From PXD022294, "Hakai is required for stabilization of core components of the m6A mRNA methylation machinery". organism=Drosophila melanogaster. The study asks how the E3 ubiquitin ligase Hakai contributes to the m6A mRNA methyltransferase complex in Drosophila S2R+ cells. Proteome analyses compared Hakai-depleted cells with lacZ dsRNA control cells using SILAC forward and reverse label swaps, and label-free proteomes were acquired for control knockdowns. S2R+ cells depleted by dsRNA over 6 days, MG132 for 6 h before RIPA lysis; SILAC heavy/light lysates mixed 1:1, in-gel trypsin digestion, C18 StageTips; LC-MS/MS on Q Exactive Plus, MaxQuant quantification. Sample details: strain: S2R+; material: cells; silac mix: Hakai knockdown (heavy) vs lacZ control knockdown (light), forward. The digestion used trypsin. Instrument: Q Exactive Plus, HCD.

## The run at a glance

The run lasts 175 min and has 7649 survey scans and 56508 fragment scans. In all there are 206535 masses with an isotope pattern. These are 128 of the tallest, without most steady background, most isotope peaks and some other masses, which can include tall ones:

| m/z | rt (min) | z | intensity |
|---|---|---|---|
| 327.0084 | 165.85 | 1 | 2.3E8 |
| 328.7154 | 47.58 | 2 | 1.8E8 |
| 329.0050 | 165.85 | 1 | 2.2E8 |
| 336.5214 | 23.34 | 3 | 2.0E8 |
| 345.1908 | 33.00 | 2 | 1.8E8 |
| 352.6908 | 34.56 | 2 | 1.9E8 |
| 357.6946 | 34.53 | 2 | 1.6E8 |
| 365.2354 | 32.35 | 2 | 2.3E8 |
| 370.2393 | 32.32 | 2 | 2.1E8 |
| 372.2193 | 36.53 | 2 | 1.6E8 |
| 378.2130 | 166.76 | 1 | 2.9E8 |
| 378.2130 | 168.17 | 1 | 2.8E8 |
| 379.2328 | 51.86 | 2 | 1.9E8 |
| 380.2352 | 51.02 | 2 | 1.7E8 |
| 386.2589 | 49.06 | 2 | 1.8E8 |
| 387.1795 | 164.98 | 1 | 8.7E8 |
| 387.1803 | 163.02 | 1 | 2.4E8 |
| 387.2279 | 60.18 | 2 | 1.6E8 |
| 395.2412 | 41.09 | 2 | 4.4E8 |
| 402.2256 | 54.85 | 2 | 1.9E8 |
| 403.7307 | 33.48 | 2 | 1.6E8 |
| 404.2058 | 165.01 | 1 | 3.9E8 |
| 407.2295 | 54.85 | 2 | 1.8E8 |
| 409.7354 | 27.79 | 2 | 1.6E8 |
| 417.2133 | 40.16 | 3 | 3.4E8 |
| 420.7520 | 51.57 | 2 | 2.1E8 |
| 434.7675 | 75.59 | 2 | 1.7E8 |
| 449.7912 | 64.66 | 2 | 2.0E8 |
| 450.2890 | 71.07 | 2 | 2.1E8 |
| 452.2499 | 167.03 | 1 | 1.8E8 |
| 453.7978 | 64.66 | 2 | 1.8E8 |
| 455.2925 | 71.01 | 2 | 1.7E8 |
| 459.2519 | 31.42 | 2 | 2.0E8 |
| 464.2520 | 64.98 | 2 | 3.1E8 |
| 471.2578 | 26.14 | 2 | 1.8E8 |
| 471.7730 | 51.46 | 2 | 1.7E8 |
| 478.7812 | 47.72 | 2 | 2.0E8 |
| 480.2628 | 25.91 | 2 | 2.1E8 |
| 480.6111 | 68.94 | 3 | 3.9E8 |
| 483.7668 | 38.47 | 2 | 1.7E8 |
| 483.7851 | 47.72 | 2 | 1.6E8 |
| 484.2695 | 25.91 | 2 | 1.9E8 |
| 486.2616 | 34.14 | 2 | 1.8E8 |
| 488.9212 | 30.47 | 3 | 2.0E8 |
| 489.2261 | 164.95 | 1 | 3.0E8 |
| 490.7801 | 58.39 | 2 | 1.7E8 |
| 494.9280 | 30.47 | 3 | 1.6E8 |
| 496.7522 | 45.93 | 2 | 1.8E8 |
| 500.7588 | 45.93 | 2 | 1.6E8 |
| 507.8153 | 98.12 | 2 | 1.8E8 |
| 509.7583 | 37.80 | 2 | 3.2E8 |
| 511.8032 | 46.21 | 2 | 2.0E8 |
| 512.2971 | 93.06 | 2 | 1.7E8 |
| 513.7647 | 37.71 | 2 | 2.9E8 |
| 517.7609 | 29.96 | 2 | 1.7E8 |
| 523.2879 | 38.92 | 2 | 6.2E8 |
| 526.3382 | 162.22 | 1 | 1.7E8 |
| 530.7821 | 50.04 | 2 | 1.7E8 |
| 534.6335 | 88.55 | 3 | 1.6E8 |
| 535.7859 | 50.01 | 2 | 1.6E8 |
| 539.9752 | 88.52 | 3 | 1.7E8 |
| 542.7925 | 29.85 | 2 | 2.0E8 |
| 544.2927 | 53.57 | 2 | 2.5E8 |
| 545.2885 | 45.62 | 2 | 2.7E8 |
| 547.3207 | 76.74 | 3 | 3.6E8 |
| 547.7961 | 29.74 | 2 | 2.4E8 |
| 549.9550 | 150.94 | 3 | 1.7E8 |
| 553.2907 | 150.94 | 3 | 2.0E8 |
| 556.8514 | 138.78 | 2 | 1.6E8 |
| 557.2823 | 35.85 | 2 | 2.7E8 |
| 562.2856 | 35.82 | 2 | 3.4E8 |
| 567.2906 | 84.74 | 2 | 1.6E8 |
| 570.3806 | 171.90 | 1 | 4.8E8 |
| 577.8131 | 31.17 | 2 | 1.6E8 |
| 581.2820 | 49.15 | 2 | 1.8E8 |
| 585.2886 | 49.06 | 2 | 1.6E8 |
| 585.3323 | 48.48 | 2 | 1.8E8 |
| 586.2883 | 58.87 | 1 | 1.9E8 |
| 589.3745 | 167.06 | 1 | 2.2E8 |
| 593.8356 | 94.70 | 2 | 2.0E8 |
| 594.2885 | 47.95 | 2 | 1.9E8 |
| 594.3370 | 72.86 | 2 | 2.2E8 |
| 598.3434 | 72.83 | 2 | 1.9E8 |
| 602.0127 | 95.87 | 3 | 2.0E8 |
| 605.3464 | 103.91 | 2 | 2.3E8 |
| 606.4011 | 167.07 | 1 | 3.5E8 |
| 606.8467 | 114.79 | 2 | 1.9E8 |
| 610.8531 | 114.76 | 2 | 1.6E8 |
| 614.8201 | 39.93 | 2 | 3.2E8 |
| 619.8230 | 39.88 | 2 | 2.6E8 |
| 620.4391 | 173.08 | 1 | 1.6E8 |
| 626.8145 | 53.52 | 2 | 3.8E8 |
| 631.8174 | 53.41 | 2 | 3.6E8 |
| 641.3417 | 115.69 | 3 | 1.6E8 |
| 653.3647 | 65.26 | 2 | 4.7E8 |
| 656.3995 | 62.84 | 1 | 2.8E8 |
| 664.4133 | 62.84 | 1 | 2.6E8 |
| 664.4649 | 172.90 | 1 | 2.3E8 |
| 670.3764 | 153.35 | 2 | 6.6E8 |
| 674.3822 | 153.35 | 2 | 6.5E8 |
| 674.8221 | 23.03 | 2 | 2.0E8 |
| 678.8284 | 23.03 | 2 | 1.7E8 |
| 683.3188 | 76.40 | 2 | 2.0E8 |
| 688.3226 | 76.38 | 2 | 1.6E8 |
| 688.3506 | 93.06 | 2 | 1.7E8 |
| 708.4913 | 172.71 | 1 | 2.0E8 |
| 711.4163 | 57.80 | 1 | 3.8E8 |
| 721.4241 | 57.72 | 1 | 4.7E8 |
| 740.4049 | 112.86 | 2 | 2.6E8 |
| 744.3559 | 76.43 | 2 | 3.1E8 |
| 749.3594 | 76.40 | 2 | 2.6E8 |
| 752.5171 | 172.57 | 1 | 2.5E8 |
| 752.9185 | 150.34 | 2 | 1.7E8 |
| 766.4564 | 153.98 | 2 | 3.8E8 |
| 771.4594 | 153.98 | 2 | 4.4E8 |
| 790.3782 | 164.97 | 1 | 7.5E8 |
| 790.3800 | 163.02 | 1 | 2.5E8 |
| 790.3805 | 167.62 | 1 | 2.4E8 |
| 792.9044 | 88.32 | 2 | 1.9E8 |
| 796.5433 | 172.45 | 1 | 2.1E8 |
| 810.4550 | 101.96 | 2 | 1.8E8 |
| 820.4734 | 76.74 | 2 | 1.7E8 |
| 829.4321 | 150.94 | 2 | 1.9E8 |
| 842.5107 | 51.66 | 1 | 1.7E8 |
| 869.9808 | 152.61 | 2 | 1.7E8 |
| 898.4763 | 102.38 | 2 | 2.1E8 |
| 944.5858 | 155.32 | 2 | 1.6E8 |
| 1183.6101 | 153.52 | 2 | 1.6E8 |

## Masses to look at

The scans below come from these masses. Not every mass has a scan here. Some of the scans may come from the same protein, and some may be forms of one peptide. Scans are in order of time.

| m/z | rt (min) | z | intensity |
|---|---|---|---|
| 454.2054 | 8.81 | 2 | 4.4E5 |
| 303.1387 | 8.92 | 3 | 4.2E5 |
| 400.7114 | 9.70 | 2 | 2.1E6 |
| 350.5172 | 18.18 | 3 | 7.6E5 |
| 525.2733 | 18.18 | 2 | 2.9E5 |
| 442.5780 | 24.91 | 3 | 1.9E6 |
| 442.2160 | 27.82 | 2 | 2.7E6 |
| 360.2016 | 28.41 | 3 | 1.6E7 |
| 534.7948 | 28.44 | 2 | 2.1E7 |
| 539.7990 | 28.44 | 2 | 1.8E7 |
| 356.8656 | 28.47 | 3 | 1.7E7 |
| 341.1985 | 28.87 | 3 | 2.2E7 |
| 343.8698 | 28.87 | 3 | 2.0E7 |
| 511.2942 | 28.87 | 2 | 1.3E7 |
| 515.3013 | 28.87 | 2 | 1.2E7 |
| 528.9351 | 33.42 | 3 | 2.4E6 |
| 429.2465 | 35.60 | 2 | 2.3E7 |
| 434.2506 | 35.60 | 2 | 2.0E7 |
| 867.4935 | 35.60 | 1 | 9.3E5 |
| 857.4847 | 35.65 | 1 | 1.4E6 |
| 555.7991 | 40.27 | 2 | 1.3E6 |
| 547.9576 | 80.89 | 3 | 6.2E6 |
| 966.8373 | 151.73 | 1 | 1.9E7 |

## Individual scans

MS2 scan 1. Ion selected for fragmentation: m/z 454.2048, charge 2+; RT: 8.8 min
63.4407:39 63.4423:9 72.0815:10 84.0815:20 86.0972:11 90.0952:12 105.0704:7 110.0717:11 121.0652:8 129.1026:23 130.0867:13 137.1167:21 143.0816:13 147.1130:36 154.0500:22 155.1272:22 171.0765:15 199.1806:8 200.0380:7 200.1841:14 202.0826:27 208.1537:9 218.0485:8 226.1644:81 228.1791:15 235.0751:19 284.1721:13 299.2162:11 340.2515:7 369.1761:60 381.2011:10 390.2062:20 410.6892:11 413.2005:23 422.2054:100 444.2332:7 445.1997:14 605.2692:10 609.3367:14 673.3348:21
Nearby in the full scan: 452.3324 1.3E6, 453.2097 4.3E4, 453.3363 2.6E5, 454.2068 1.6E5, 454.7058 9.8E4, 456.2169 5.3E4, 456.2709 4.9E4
Peak labels:
84.0815	K-NH3 immonium
86.0972	L/I immonium
110.0717	H immonium
129.1026	y1-H2O
130.0867	y1-NH3
147.1130	y1
171.0765	b2-CH4SO
235.0751	b2
284.1721	y2
410.6892	y6 2+
422.2054	p-CH4SO 2+
445.1997	p-H2O 2+
609.3367	y5-CH4SO
673.3348	y5
Putative peptide: SM(+15.99)M(+15.99)ELHK
Assignment confidence: 99%
Other contenders: none in contention
Protein: Serine/threonine-protein kinase polo (polo, P52304)

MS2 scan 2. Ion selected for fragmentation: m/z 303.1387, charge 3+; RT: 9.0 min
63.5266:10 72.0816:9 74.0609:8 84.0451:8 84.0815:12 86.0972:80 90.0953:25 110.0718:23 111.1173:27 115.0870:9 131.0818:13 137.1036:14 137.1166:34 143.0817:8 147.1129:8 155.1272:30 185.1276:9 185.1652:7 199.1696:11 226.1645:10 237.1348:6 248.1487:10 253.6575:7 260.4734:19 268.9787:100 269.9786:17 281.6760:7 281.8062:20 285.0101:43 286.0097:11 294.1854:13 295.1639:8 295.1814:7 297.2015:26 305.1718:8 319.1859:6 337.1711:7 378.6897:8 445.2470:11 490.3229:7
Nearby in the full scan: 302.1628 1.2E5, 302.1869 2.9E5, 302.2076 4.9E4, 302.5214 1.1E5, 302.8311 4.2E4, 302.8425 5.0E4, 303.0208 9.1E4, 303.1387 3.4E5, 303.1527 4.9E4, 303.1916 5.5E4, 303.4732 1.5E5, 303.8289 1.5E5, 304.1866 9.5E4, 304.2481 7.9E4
Peak labels:
74.0609	y1 2+
84.0451	E-H2O immonium
84.0815	K-NH3 immonium
86.0972	L/I immonium
110.0718	H immonium
147.1129	y1
281.8062	p-CH4SO 3+
305.1718	y5-CH4SO 2+
337.1711	y5 2+
Putative peptide: SM(+15.99)M(+15.99)ELHK
Assignment confidence: 70%
Other contenders: none in contention
Protein: Serine/threonine-protein kinase polo (polo, P52304), if the peptide is right

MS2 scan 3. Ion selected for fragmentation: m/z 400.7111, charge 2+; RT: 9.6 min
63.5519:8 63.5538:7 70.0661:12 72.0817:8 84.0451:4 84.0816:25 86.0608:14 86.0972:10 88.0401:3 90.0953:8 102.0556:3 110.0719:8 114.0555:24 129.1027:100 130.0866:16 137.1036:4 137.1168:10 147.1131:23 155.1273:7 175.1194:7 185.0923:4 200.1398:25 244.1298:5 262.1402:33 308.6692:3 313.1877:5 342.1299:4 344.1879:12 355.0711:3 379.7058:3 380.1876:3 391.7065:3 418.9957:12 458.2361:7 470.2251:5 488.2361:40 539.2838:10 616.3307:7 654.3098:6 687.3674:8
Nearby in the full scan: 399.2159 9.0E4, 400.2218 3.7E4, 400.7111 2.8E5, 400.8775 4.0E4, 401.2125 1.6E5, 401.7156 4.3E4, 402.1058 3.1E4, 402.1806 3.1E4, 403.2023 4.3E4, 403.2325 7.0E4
Peak labels:
70.0661	P immonium
84.0451	E-H2O immonium
84.0816	K-NH3 immonium
86.0608	a1
88.0401	D immonium
102.0556	E immonium
114.0555	b1
129.1027	y1-H2O
130.0866	y1-NH3
147.1131	y1
185.0923	b2
200.1398	internal AK
244.1298	y2-H2O
262.1402	y2
308.6692	y5 2+
313.1877	b3
342.1299	internal PED
344.1879	y6 2+
391.7065	p-H2O 2+
470.2251	y4-H2O
488.2361	y4
539.2838	b5
616.3307	y5
654.3098	b6
687.3674	y6
Putative peptide: (+42.01)-AAKPEDK
Assignment confidence: 99%
Other contenders: none in contention
Protein: Serine/threonine-protein kinase polo (polo, P52304)

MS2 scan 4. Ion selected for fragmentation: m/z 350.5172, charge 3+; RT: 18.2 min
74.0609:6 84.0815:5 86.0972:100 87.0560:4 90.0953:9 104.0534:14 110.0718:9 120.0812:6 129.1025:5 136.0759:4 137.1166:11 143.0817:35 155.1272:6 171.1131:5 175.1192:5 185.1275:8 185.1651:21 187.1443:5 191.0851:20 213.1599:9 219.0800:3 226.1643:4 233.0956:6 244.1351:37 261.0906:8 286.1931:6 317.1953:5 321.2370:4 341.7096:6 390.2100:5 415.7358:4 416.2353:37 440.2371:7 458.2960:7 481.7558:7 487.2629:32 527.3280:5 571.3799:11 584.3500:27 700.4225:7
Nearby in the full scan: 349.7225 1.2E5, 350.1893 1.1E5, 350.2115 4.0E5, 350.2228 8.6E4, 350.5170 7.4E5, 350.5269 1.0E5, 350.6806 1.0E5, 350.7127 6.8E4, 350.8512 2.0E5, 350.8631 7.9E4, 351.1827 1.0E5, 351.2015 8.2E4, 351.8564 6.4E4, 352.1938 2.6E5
Peak labels:
86.0972	L/I immonium
104.0534	M immonium
110.0718	H immonium
185.1275	y1
191.0851	a2
219.0800	b2
233.0956	internal ME-CO
261.0906	internal ME
286.1931	y4 2+
321.2370	y2
341.7096	y5-H2O 2+
416.2353	y6 2+
458.2960	y3
481.7558	y7 2+
571.3799	y4
700.4225	y5
Putative peptide: SMMELHK(+8.01)R(+10.01)
Assignment confidence: 99%
Other contenders: none in contention
Protein: Serine/threonine-protein kinase polo (polo, P52304)

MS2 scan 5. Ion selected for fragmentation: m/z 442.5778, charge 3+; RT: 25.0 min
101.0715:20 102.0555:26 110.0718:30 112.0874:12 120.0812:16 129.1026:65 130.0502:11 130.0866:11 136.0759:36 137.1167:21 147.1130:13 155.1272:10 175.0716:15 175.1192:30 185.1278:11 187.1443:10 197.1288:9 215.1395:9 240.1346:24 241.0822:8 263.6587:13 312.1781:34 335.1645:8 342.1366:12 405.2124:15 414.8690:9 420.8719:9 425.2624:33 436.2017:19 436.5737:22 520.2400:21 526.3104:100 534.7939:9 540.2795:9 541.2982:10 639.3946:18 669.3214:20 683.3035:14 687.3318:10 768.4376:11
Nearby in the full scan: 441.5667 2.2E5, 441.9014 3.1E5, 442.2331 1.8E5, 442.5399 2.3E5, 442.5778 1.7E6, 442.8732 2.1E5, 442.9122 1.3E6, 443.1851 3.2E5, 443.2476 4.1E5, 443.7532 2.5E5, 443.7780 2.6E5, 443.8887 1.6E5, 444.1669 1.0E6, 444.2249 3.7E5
Peak labels:
101.0715	Q immonium
102.0555	a1
110.0718	H immonium
112.0874	R-NH3 immonium
175.1192	y1
187.1443	internal IT-CO
197.1288	internal IT-H2O
215.1395	internal IT
240.1346	b2-H2O
263.6587	y4 2+
312.1781	y2
335.1645	b6-H2O 2+
425.2624	y3
436.5737	p-H2O 3+
526.3104	y4
534.7939	y9 2+
540.2795	b5-H2O
639.3946	y5
669.3214	b6-H2O
687.3318	b6
768.4376	y6
Putative peptide: EKTAQEITIHR
Assignment confidence: 99%
Other contenders: none in contention
Protein: Serine/threonine-protein kinase polo (polo, P52304)

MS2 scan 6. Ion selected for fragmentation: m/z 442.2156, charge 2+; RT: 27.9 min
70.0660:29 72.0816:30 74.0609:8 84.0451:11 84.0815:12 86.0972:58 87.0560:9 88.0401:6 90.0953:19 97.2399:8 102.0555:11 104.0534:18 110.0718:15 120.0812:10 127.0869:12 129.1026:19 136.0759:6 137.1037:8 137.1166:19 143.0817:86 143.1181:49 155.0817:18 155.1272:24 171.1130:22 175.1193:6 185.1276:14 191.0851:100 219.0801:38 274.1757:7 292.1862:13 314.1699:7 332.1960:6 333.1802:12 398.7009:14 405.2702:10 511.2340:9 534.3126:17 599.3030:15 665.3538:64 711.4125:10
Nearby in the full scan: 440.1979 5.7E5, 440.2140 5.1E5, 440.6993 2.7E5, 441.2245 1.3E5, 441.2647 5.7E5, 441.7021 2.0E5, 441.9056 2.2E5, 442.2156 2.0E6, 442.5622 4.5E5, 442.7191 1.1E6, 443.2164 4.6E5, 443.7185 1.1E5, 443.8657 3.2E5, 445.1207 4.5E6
Relative to scan 4, the neutral mass is about 166.11 Da lighter. Shared peaks include scan 4's b2. Shifted by that mass, divided by the ion's charge: that scan's y2 to 155.1272 (y1 here), y3 to 292.1862 (y2 here), y4 to 405.2702 (y3 here), y5 to 534.3126 (y4 here), y6 2+ to 333.1802 (y5 2+ here).
Peak labels:
84.0451	E-H2O immonium
86.0972	L/I immonium
102.0555	E immonium
104.0534	M immonium
110.0718	H immonium
137.1166	y1-H2O
155.1272	y1
191.0851	a2
219.0801	b2
274.1757	y2-H2O
292.1862	y2
333.1802	y5 2+
398.7009	y6 2+
405.2702	y3
511.2340	internal MELH
534.3126	y4
665.3538	y5
Putative peptide: SMMELHK(+8.01)
Assignment confidence: 99%
Other contenders: none in contention
Protein: Serine/threonine-protein kinase polo (polo, P52304)

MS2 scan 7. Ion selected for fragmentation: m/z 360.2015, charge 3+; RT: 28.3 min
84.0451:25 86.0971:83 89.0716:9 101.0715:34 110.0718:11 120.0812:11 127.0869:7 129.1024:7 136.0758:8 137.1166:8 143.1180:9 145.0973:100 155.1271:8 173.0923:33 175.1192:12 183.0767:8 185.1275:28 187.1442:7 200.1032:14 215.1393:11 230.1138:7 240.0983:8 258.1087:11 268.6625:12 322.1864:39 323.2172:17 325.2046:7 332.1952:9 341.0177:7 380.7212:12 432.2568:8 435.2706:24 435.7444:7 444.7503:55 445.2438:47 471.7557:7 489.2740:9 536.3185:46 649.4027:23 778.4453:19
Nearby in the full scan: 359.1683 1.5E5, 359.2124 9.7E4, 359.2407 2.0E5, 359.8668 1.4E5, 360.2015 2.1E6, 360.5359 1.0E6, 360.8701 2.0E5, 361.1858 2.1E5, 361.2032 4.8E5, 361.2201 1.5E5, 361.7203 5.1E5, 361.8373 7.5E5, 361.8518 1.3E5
Peak labels:
84.0451	E-H2O immonium
86.0971	L/I immonium
101.0715	Q immonium
110.0718	H immonium
145.0973	a2
173.0923	b2
185.1275	y1
187.1442	internal IT-CO
200.1032	internal AQ
215.1393	internal IT
230.1138	internal QE-CO
240.0983	internal QE-H2O
258.1087	internal QE
268.6625	y4 2+
322.1864	y2
325.2046	y5 2+
380.7212	y6-H2O 2+
435.2706	y3
444.7503	y7-H2O 2+
445.2438	y7-NH3 2+
489.2740	y8 2+
536.3185	y4
649.4027	y5
778.4453	y6
Putative peptide: TAQEITIHR(+10.01)
Assignment confidence: 99%
Other contenders: none in contention
Protein: Serine/threonine-protein kinase polo (polo, P52304)

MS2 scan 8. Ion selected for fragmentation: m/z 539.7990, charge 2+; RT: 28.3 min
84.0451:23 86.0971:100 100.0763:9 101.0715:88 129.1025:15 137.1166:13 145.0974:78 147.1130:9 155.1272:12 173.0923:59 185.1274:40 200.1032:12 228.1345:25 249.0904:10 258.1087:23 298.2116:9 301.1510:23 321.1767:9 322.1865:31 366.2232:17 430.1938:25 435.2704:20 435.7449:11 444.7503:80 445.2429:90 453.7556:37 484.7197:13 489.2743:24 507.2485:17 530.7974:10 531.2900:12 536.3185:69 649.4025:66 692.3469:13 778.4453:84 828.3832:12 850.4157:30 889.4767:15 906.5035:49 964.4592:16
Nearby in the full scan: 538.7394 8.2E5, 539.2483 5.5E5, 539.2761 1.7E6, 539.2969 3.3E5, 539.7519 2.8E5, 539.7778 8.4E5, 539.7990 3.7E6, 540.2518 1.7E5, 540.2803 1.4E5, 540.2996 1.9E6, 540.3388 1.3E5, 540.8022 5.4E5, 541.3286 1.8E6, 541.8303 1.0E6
The same neutral mass as scan 7, at another charge and at about the same time. Shared peaks include scan 7's b2, y1, y2, y3, y4, y5, y6 and y8 2+.
Peak labels:
84.0451	E-H2O immonium
86.0971	L/I immonium
101.0715	Q immonium
145.0974	a2
173.0923	b2
185.1274	y1
200.1032	internal AQ
258.1087	internal QE
301.1510	b3
322.1865	y2
430.1938	b4
435.2704	y3
444.7503	y7-H2O 2+
445.2429	y7-NH3 2+
453.7556	y7 2+
489.2743	y8 2+
530.7974	p-H2O 2+
531.2900	p-NH3 2+
536.3185	y4
649.4025	y5
778.4453	y6
889.4767	y7-NH3
906.5035	y7
Putative peptide: TAQEITIHR(+10.01)
Assignment confidence: 99%
Other contenders: none in contention
Protein: Serine/threonine-protein kinase polo (polo, P52304)

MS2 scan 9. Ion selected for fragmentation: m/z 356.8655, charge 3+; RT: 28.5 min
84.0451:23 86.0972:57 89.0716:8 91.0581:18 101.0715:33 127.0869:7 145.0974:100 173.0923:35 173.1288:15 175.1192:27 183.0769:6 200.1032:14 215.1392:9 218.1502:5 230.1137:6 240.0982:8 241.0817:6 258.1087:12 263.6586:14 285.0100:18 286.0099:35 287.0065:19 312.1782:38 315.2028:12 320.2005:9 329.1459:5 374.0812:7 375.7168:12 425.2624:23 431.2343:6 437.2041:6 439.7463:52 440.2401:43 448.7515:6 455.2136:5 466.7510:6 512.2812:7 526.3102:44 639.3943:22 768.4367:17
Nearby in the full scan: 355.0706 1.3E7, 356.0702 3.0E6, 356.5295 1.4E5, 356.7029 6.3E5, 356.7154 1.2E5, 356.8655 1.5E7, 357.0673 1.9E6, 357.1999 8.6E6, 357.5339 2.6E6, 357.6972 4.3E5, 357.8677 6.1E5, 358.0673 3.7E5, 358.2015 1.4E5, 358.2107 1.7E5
Compared with scan 7, this peptide measures about 10.01 Da lighter. Recurring here: that scan's b2. Shifted by that mass, divided by the ion's charge: that scan's y1 to 175.1192, y2 to 312.1782, y3 to 425.2624, y4 to 526.3102, y4 2+ to 263.6586.
Peak labels:
84.0451	E-H2O immonium
86.0972	L/I immonium
101.0715	Q immonium
145.0974	a2
173.0923	b2
175.1192	y1
200.1032	internal AQ
215.1392	internal IT
230.1137	internal QE-CO
240.0982	internal QE-H2O
258.1087	internal QE
263.6586	y4 2+
312.1782	y2
320.2005	y5 2+
329.1459	internal AQE
375.7168	y6-H2O 2+
425.2624	y3
439.7463	y7-H2O 2+
440.2401	y7-NH3 2+
448.7515	y7 2+
526.3102	y4
639.3943	y5
768.4367	y6
Putative peptide: TAQEITIHR
Assignment confidence: 99%
Other contenders: none in contention
Protein: Serine/threonine-protein kinase polo (polo, P52304)

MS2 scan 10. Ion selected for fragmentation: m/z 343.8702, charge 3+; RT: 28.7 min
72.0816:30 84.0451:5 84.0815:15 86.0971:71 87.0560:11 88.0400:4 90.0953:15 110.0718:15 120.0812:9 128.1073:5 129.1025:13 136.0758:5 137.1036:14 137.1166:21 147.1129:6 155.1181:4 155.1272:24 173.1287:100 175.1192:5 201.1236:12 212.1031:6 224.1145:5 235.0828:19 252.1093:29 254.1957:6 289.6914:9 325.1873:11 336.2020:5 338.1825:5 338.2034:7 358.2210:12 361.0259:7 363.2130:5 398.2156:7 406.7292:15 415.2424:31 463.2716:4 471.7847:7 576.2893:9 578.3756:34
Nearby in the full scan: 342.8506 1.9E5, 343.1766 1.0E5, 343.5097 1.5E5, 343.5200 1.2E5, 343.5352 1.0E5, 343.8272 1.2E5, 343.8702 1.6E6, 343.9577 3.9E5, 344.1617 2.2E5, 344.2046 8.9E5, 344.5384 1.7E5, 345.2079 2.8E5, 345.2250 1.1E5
Peak labels:
72.0816	V immonium
86.0971	L/I immonium
87.0560	N immonium
110.0718	H immonium
137.1166	y1-H2O
155.1272	y1
173.1287	a2
201.1236	b2
212.1031	internal PN
224.1145	internal NH-CO
252.1093	internal NH
254.1957	y2
289.6914	y5 2+
325.1873	internal PNI
358.2210	y6 2+
406.7292	y7-NH3 2+
415.2424	y7 2+
463.2716	y8-NH3 2+
471.7847	y8 2+
578.3756	y5
Putative peptide: SLNHPNIVK(+8.01)
Assignment confidence: 99%
Other contenders: none in contention
Protein: Serine/threonine-protein kinase polo (polo, P52304)

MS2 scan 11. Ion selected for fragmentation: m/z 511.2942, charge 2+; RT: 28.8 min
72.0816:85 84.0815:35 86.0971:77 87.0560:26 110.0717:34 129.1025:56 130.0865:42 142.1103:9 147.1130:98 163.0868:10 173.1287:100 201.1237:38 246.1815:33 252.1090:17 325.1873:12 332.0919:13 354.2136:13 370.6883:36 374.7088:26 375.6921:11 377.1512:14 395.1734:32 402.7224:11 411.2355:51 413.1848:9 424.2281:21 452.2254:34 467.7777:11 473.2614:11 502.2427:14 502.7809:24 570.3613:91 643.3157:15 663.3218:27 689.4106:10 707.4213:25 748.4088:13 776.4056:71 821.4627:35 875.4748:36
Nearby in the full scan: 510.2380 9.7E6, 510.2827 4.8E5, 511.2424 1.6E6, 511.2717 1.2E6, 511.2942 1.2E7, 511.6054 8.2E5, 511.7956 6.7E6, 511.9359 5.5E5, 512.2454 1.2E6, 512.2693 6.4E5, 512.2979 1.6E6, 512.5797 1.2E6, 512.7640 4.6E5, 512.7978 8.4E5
Relative to scan 10, the neutral mass is about 8.01 Da lighter. The peaks in common include scan 10's b2. Moved by the same mass, divided by the ion's charge: that scan's y1 to 147.1130, y2 to 246.1815, y5 to 570.3613, y6 2+ to 354.2136, y7 2+ to 411.2355.
Peak labels:
72.0816	V immonium
84.0815	K-NH3 immonium
86.0971	L/I immonium
87.0560	N immonium
110.0717	H immonium
129.1025	y1-H2O
130.0865	y1-NH3
147.1130	y1
173.1287	a2
201.1237	b2
246.1815	y2
252.1090	internal NH
325.1873	internal PNI
354.2136	y6 2+
402.7224	y7-NH3 2+
411.2355	y7 2+
424.2281	a4
452.2254	b4
467.7777	y8 2+
502.7809	p-NH3 2+
570.3613	y5
663.3218	b6
707.4213	y6
748.4088	a7
776.4056	b7
821.4627	y7
875.4748	b8
Putative peptide: SLNHPNIVK
Assignment confidence: 99%
Other contenders: none in contention
Protein: Serine/threonine-protein kinase polo (polo, P52304)

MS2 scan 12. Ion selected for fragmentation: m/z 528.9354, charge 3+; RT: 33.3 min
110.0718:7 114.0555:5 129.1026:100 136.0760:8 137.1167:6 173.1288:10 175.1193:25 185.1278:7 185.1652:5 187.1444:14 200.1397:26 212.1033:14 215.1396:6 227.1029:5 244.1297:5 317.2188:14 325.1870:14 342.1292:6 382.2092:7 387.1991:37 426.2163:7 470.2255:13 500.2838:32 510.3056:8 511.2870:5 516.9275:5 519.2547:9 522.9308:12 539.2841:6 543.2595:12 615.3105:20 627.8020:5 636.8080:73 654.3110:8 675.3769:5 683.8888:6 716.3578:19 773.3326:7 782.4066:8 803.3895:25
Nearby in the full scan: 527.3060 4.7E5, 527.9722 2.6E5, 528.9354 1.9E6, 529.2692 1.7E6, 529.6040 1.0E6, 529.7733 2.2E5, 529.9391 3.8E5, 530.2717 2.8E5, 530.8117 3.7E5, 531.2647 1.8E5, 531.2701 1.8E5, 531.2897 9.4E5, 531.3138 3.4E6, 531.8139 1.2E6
Against scan 3, this peptide measures about 784.38 Da heavier. The peaks in common include that scan's b1, b5 and b6.
Peak labels:
114.0555	b1
175.1193	y1
200.1397	internal AK
227.1029	internal PE
244.1297	internal DK
342.1292	internal PED
387.1991	y3
426.2163	b8-H2O 2+
470.2255	internal KPED
500.2838	y4
511.2870	a5
522.9308	p-H2O 3+
539.2841	b5
543.2595	b10 2+
615.3105	y5
627.8020	y11-H2O 2+
636.8080	y11 2+
654.3110	b6
716.3578	y6
782.4066	b7
803.3895	y7
Putative peptide: (+42.01)-AAKPEDKSTDIPDR
Assignment confidence: 99%
Other contenders: none in contention
Protein: Serine/threonine-protein kinase polo (polo, P52304)

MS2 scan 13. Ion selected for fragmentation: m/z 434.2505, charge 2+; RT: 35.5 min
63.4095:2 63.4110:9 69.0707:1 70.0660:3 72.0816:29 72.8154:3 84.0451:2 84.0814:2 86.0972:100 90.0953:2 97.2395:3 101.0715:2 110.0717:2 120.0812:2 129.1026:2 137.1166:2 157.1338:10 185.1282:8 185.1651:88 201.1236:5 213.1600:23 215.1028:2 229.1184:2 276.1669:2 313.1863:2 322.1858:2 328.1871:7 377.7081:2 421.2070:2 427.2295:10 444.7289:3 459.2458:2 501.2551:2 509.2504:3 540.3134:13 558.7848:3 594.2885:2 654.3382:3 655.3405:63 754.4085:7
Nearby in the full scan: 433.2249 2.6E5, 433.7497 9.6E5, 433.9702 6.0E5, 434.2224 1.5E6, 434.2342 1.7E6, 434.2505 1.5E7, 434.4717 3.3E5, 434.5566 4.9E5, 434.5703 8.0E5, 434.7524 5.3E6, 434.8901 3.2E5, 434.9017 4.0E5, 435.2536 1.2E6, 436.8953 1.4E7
Peak labels:
72.0816	V immonium
84.0451	Q-NH3 immonium
86.0972	L/I immonium
101.0715	Q immonium
185.1282	y1
185.1651	a2
201.1236	internal DI-CO
213.1600	b2
215.1028	internal VD
229.1184	internal DI
313.1863	y2
328.1871	b3
377.7081	y6 2+
427.2295	y3
540.3134	y4
655.3405	y5
754.4085	y6
Putative peptide: LVDINQR(+10.01)
Assignment confidence: 99%
Other contenders: none in contention
Protein: Serine/threonine-protein kinase polo (polo, P52304)

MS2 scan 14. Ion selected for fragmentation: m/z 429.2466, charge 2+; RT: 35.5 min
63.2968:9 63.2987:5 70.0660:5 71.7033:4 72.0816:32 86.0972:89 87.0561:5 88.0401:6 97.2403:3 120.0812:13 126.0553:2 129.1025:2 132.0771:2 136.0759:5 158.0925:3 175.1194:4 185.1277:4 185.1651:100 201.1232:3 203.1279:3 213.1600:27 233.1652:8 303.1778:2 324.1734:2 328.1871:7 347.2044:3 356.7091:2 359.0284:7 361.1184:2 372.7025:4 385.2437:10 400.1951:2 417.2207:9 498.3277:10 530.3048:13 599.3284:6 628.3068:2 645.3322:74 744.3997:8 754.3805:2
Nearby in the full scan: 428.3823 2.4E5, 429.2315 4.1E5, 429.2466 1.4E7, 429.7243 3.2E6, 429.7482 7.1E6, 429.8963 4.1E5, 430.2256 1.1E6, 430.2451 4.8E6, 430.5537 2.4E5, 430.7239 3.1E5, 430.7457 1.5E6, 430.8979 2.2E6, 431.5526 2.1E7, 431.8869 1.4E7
Compared with scan 13, this peptide measures about 10.01 Da lighter. The peaks in common include scan 13's b2 and b3. Shifted by that mass: scan 13's y1 to 175.1194, y2 to 303.1778, y3 to 417.2207, y4 to 530.3048, y5 to 645.3322.
Peak labels:
72.0816	V immonium
86.0972	L/I immonium
87.0561	N immonium
88.0401	D immonium
158.0925	y1-NH3
175.1194	y1
185.1651	a2
213.1600	b2
303.1778	y2
328.1871	b3
372.7025	y6 2+
400.1951	y3-NH3
417.2207	y3
530.3048	y4
628.3068	y5-NH3
645.3322	y5
744.3997	y6
Putative peptide: LVDINQR
Assignment confidence: 98%
Other contenders: none in contention
Protein: Serine/threonine-protein kinase polo (polo, P52304)

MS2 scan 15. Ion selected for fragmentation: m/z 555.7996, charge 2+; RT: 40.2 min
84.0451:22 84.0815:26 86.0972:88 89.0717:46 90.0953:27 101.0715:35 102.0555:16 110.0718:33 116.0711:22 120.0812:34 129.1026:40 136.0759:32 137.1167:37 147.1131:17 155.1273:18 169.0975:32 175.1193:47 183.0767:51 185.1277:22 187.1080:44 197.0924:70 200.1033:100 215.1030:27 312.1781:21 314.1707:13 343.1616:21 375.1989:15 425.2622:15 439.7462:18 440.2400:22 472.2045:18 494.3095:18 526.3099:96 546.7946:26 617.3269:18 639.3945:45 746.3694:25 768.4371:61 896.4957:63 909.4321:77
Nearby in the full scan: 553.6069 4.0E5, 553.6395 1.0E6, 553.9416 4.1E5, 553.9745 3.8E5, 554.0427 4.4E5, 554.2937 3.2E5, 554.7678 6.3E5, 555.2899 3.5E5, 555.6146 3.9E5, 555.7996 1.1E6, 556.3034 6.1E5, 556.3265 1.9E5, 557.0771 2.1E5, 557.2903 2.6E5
Against scan 9, the neutral mass is about 42.01 Da heavier. Shared peaks include that scan's y1, y2, y3, y4, y5 and y6. Moved by the same mass: scan 9's b2 to 215.1030.
Peak labels:
84.0451	E-H2O immonium
86.0972	L/I immonium
101.0715	Q immonium
102.0555	E immonium
110.0718	H immonium
116.0711	a1
175.1193	y1
187.1080	a2
197.0924	b2-H2O
200.1033	internal AQ
215.1030	b2
312.1781	y2
343.1616	b3
425.2622	y3
439.7462	y7-H2O 2+
440.2400	y7-NH3 2+
472.2045	b4
526.3099	y4
546.7946	p-H2O 2+
639.3945	y5
768.4371	y6
896.4957	y7
Putative peptide: (+42.01)-TAQEITIHR
Assignment confidence: 90%
Other contenders: none in contention
Protein: Serine/threonine-protein kinase polo (polo, P52304)

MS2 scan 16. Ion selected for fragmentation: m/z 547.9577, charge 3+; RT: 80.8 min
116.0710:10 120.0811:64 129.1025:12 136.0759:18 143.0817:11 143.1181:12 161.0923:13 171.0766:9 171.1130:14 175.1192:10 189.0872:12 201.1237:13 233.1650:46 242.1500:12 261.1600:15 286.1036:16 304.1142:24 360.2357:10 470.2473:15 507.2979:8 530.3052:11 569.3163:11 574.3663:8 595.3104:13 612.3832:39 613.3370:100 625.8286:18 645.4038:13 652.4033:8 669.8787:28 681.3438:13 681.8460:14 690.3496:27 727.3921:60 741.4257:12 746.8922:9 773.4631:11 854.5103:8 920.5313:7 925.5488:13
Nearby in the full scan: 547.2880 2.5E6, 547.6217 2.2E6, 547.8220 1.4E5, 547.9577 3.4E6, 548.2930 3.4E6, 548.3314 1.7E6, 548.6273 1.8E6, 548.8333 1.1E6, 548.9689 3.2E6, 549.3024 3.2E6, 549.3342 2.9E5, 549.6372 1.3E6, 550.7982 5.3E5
Peak labels:
161.0923	a2
171.0766	b2-H2O
175.1192	y1
189.0872	b2
286.1036	b3-H2O
304.1142	b3
507.2979	y8 2+
530.3052	y4
669.8787	y11 2+
727.3921	y12 2+
Putative peptide: STDIPDRLVDINQR
Assignment confidence: 90%
Other contenders: none in contention
Protein: Serine/threonine-protein kinase polo (polo, P52304)
Another precursor seems to contribute: FLESQDFQATIGKR (3+), giving b2 261.1600, y3 360.2357, y5 574.3663, y6 645.4038, y7 773.4631, y8 920.5313

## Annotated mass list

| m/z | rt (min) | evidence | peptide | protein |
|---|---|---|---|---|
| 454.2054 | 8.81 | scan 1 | SM(+15.99)M(+15.99)ELHK | polo |
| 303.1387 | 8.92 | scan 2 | SM(+15.99)M(+15.99)ELHK (uncertain) | polo, if the peptide is right |
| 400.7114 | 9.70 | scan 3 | (+42.01)-AAKPEDK | polo |
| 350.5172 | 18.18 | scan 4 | SMMELHK(+8.01)R(+10.01) | polo |
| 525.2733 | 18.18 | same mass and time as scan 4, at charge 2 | SMMELHK(+8.01)R(+10.01) | polo |
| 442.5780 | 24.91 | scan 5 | EKTAQEITIHR | polo |
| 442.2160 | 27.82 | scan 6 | SMMELHK(+8.01) | polo |
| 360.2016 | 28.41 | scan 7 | TAQEITIHR(+10.01) | polo |
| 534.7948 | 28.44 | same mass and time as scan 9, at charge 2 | TAQEITIHR | polo |
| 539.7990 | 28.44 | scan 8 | TAQEITIHR(+10.01) | polo |
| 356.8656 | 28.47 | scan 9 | TAQEITIHR | polo |
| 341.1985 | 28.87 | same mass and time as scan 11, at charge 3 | SLNHPNIVK | polo |
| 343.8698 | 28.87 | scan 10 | SLNHPNIVK(+8.01) | polo |
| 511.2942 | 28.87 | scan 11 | SLNHPNIVK | polo |
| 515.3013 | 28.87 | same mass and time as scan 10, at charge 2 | SLNHPNIVK(+8.01) | polo |
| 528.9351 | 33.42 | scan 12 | (+42.01)-AAKPEDKSTDIPDR | polo |
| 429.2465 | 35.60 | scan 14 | LVDINQR | polo |
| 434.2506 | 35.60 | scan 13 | LVDINQR(+10.01) | polo |
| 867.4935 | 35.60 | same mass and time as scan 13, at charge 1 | LVDINQR(+10.01) | polo |
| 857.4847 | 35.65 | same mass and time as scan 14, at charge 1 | LVDINQR | polo |
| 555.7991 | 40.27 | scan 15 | (+42.01)-TAQEITIHR | polo |
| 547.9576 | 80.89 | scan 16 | STDIPDRLVDINQR | polo |
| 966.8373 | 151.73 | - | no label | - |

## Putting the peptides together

- Scans 1, 3, 4, 5, 6, 7, 8, 9, 10, 11, 12, 13, 14, 15 and 16: 9 peptides of Serine/threonine-protein kinase polo (polo, P52304). These scans cover residues 2-22, 68-87 and 109-116 of its 576 residues. Scan 2 may belong here too.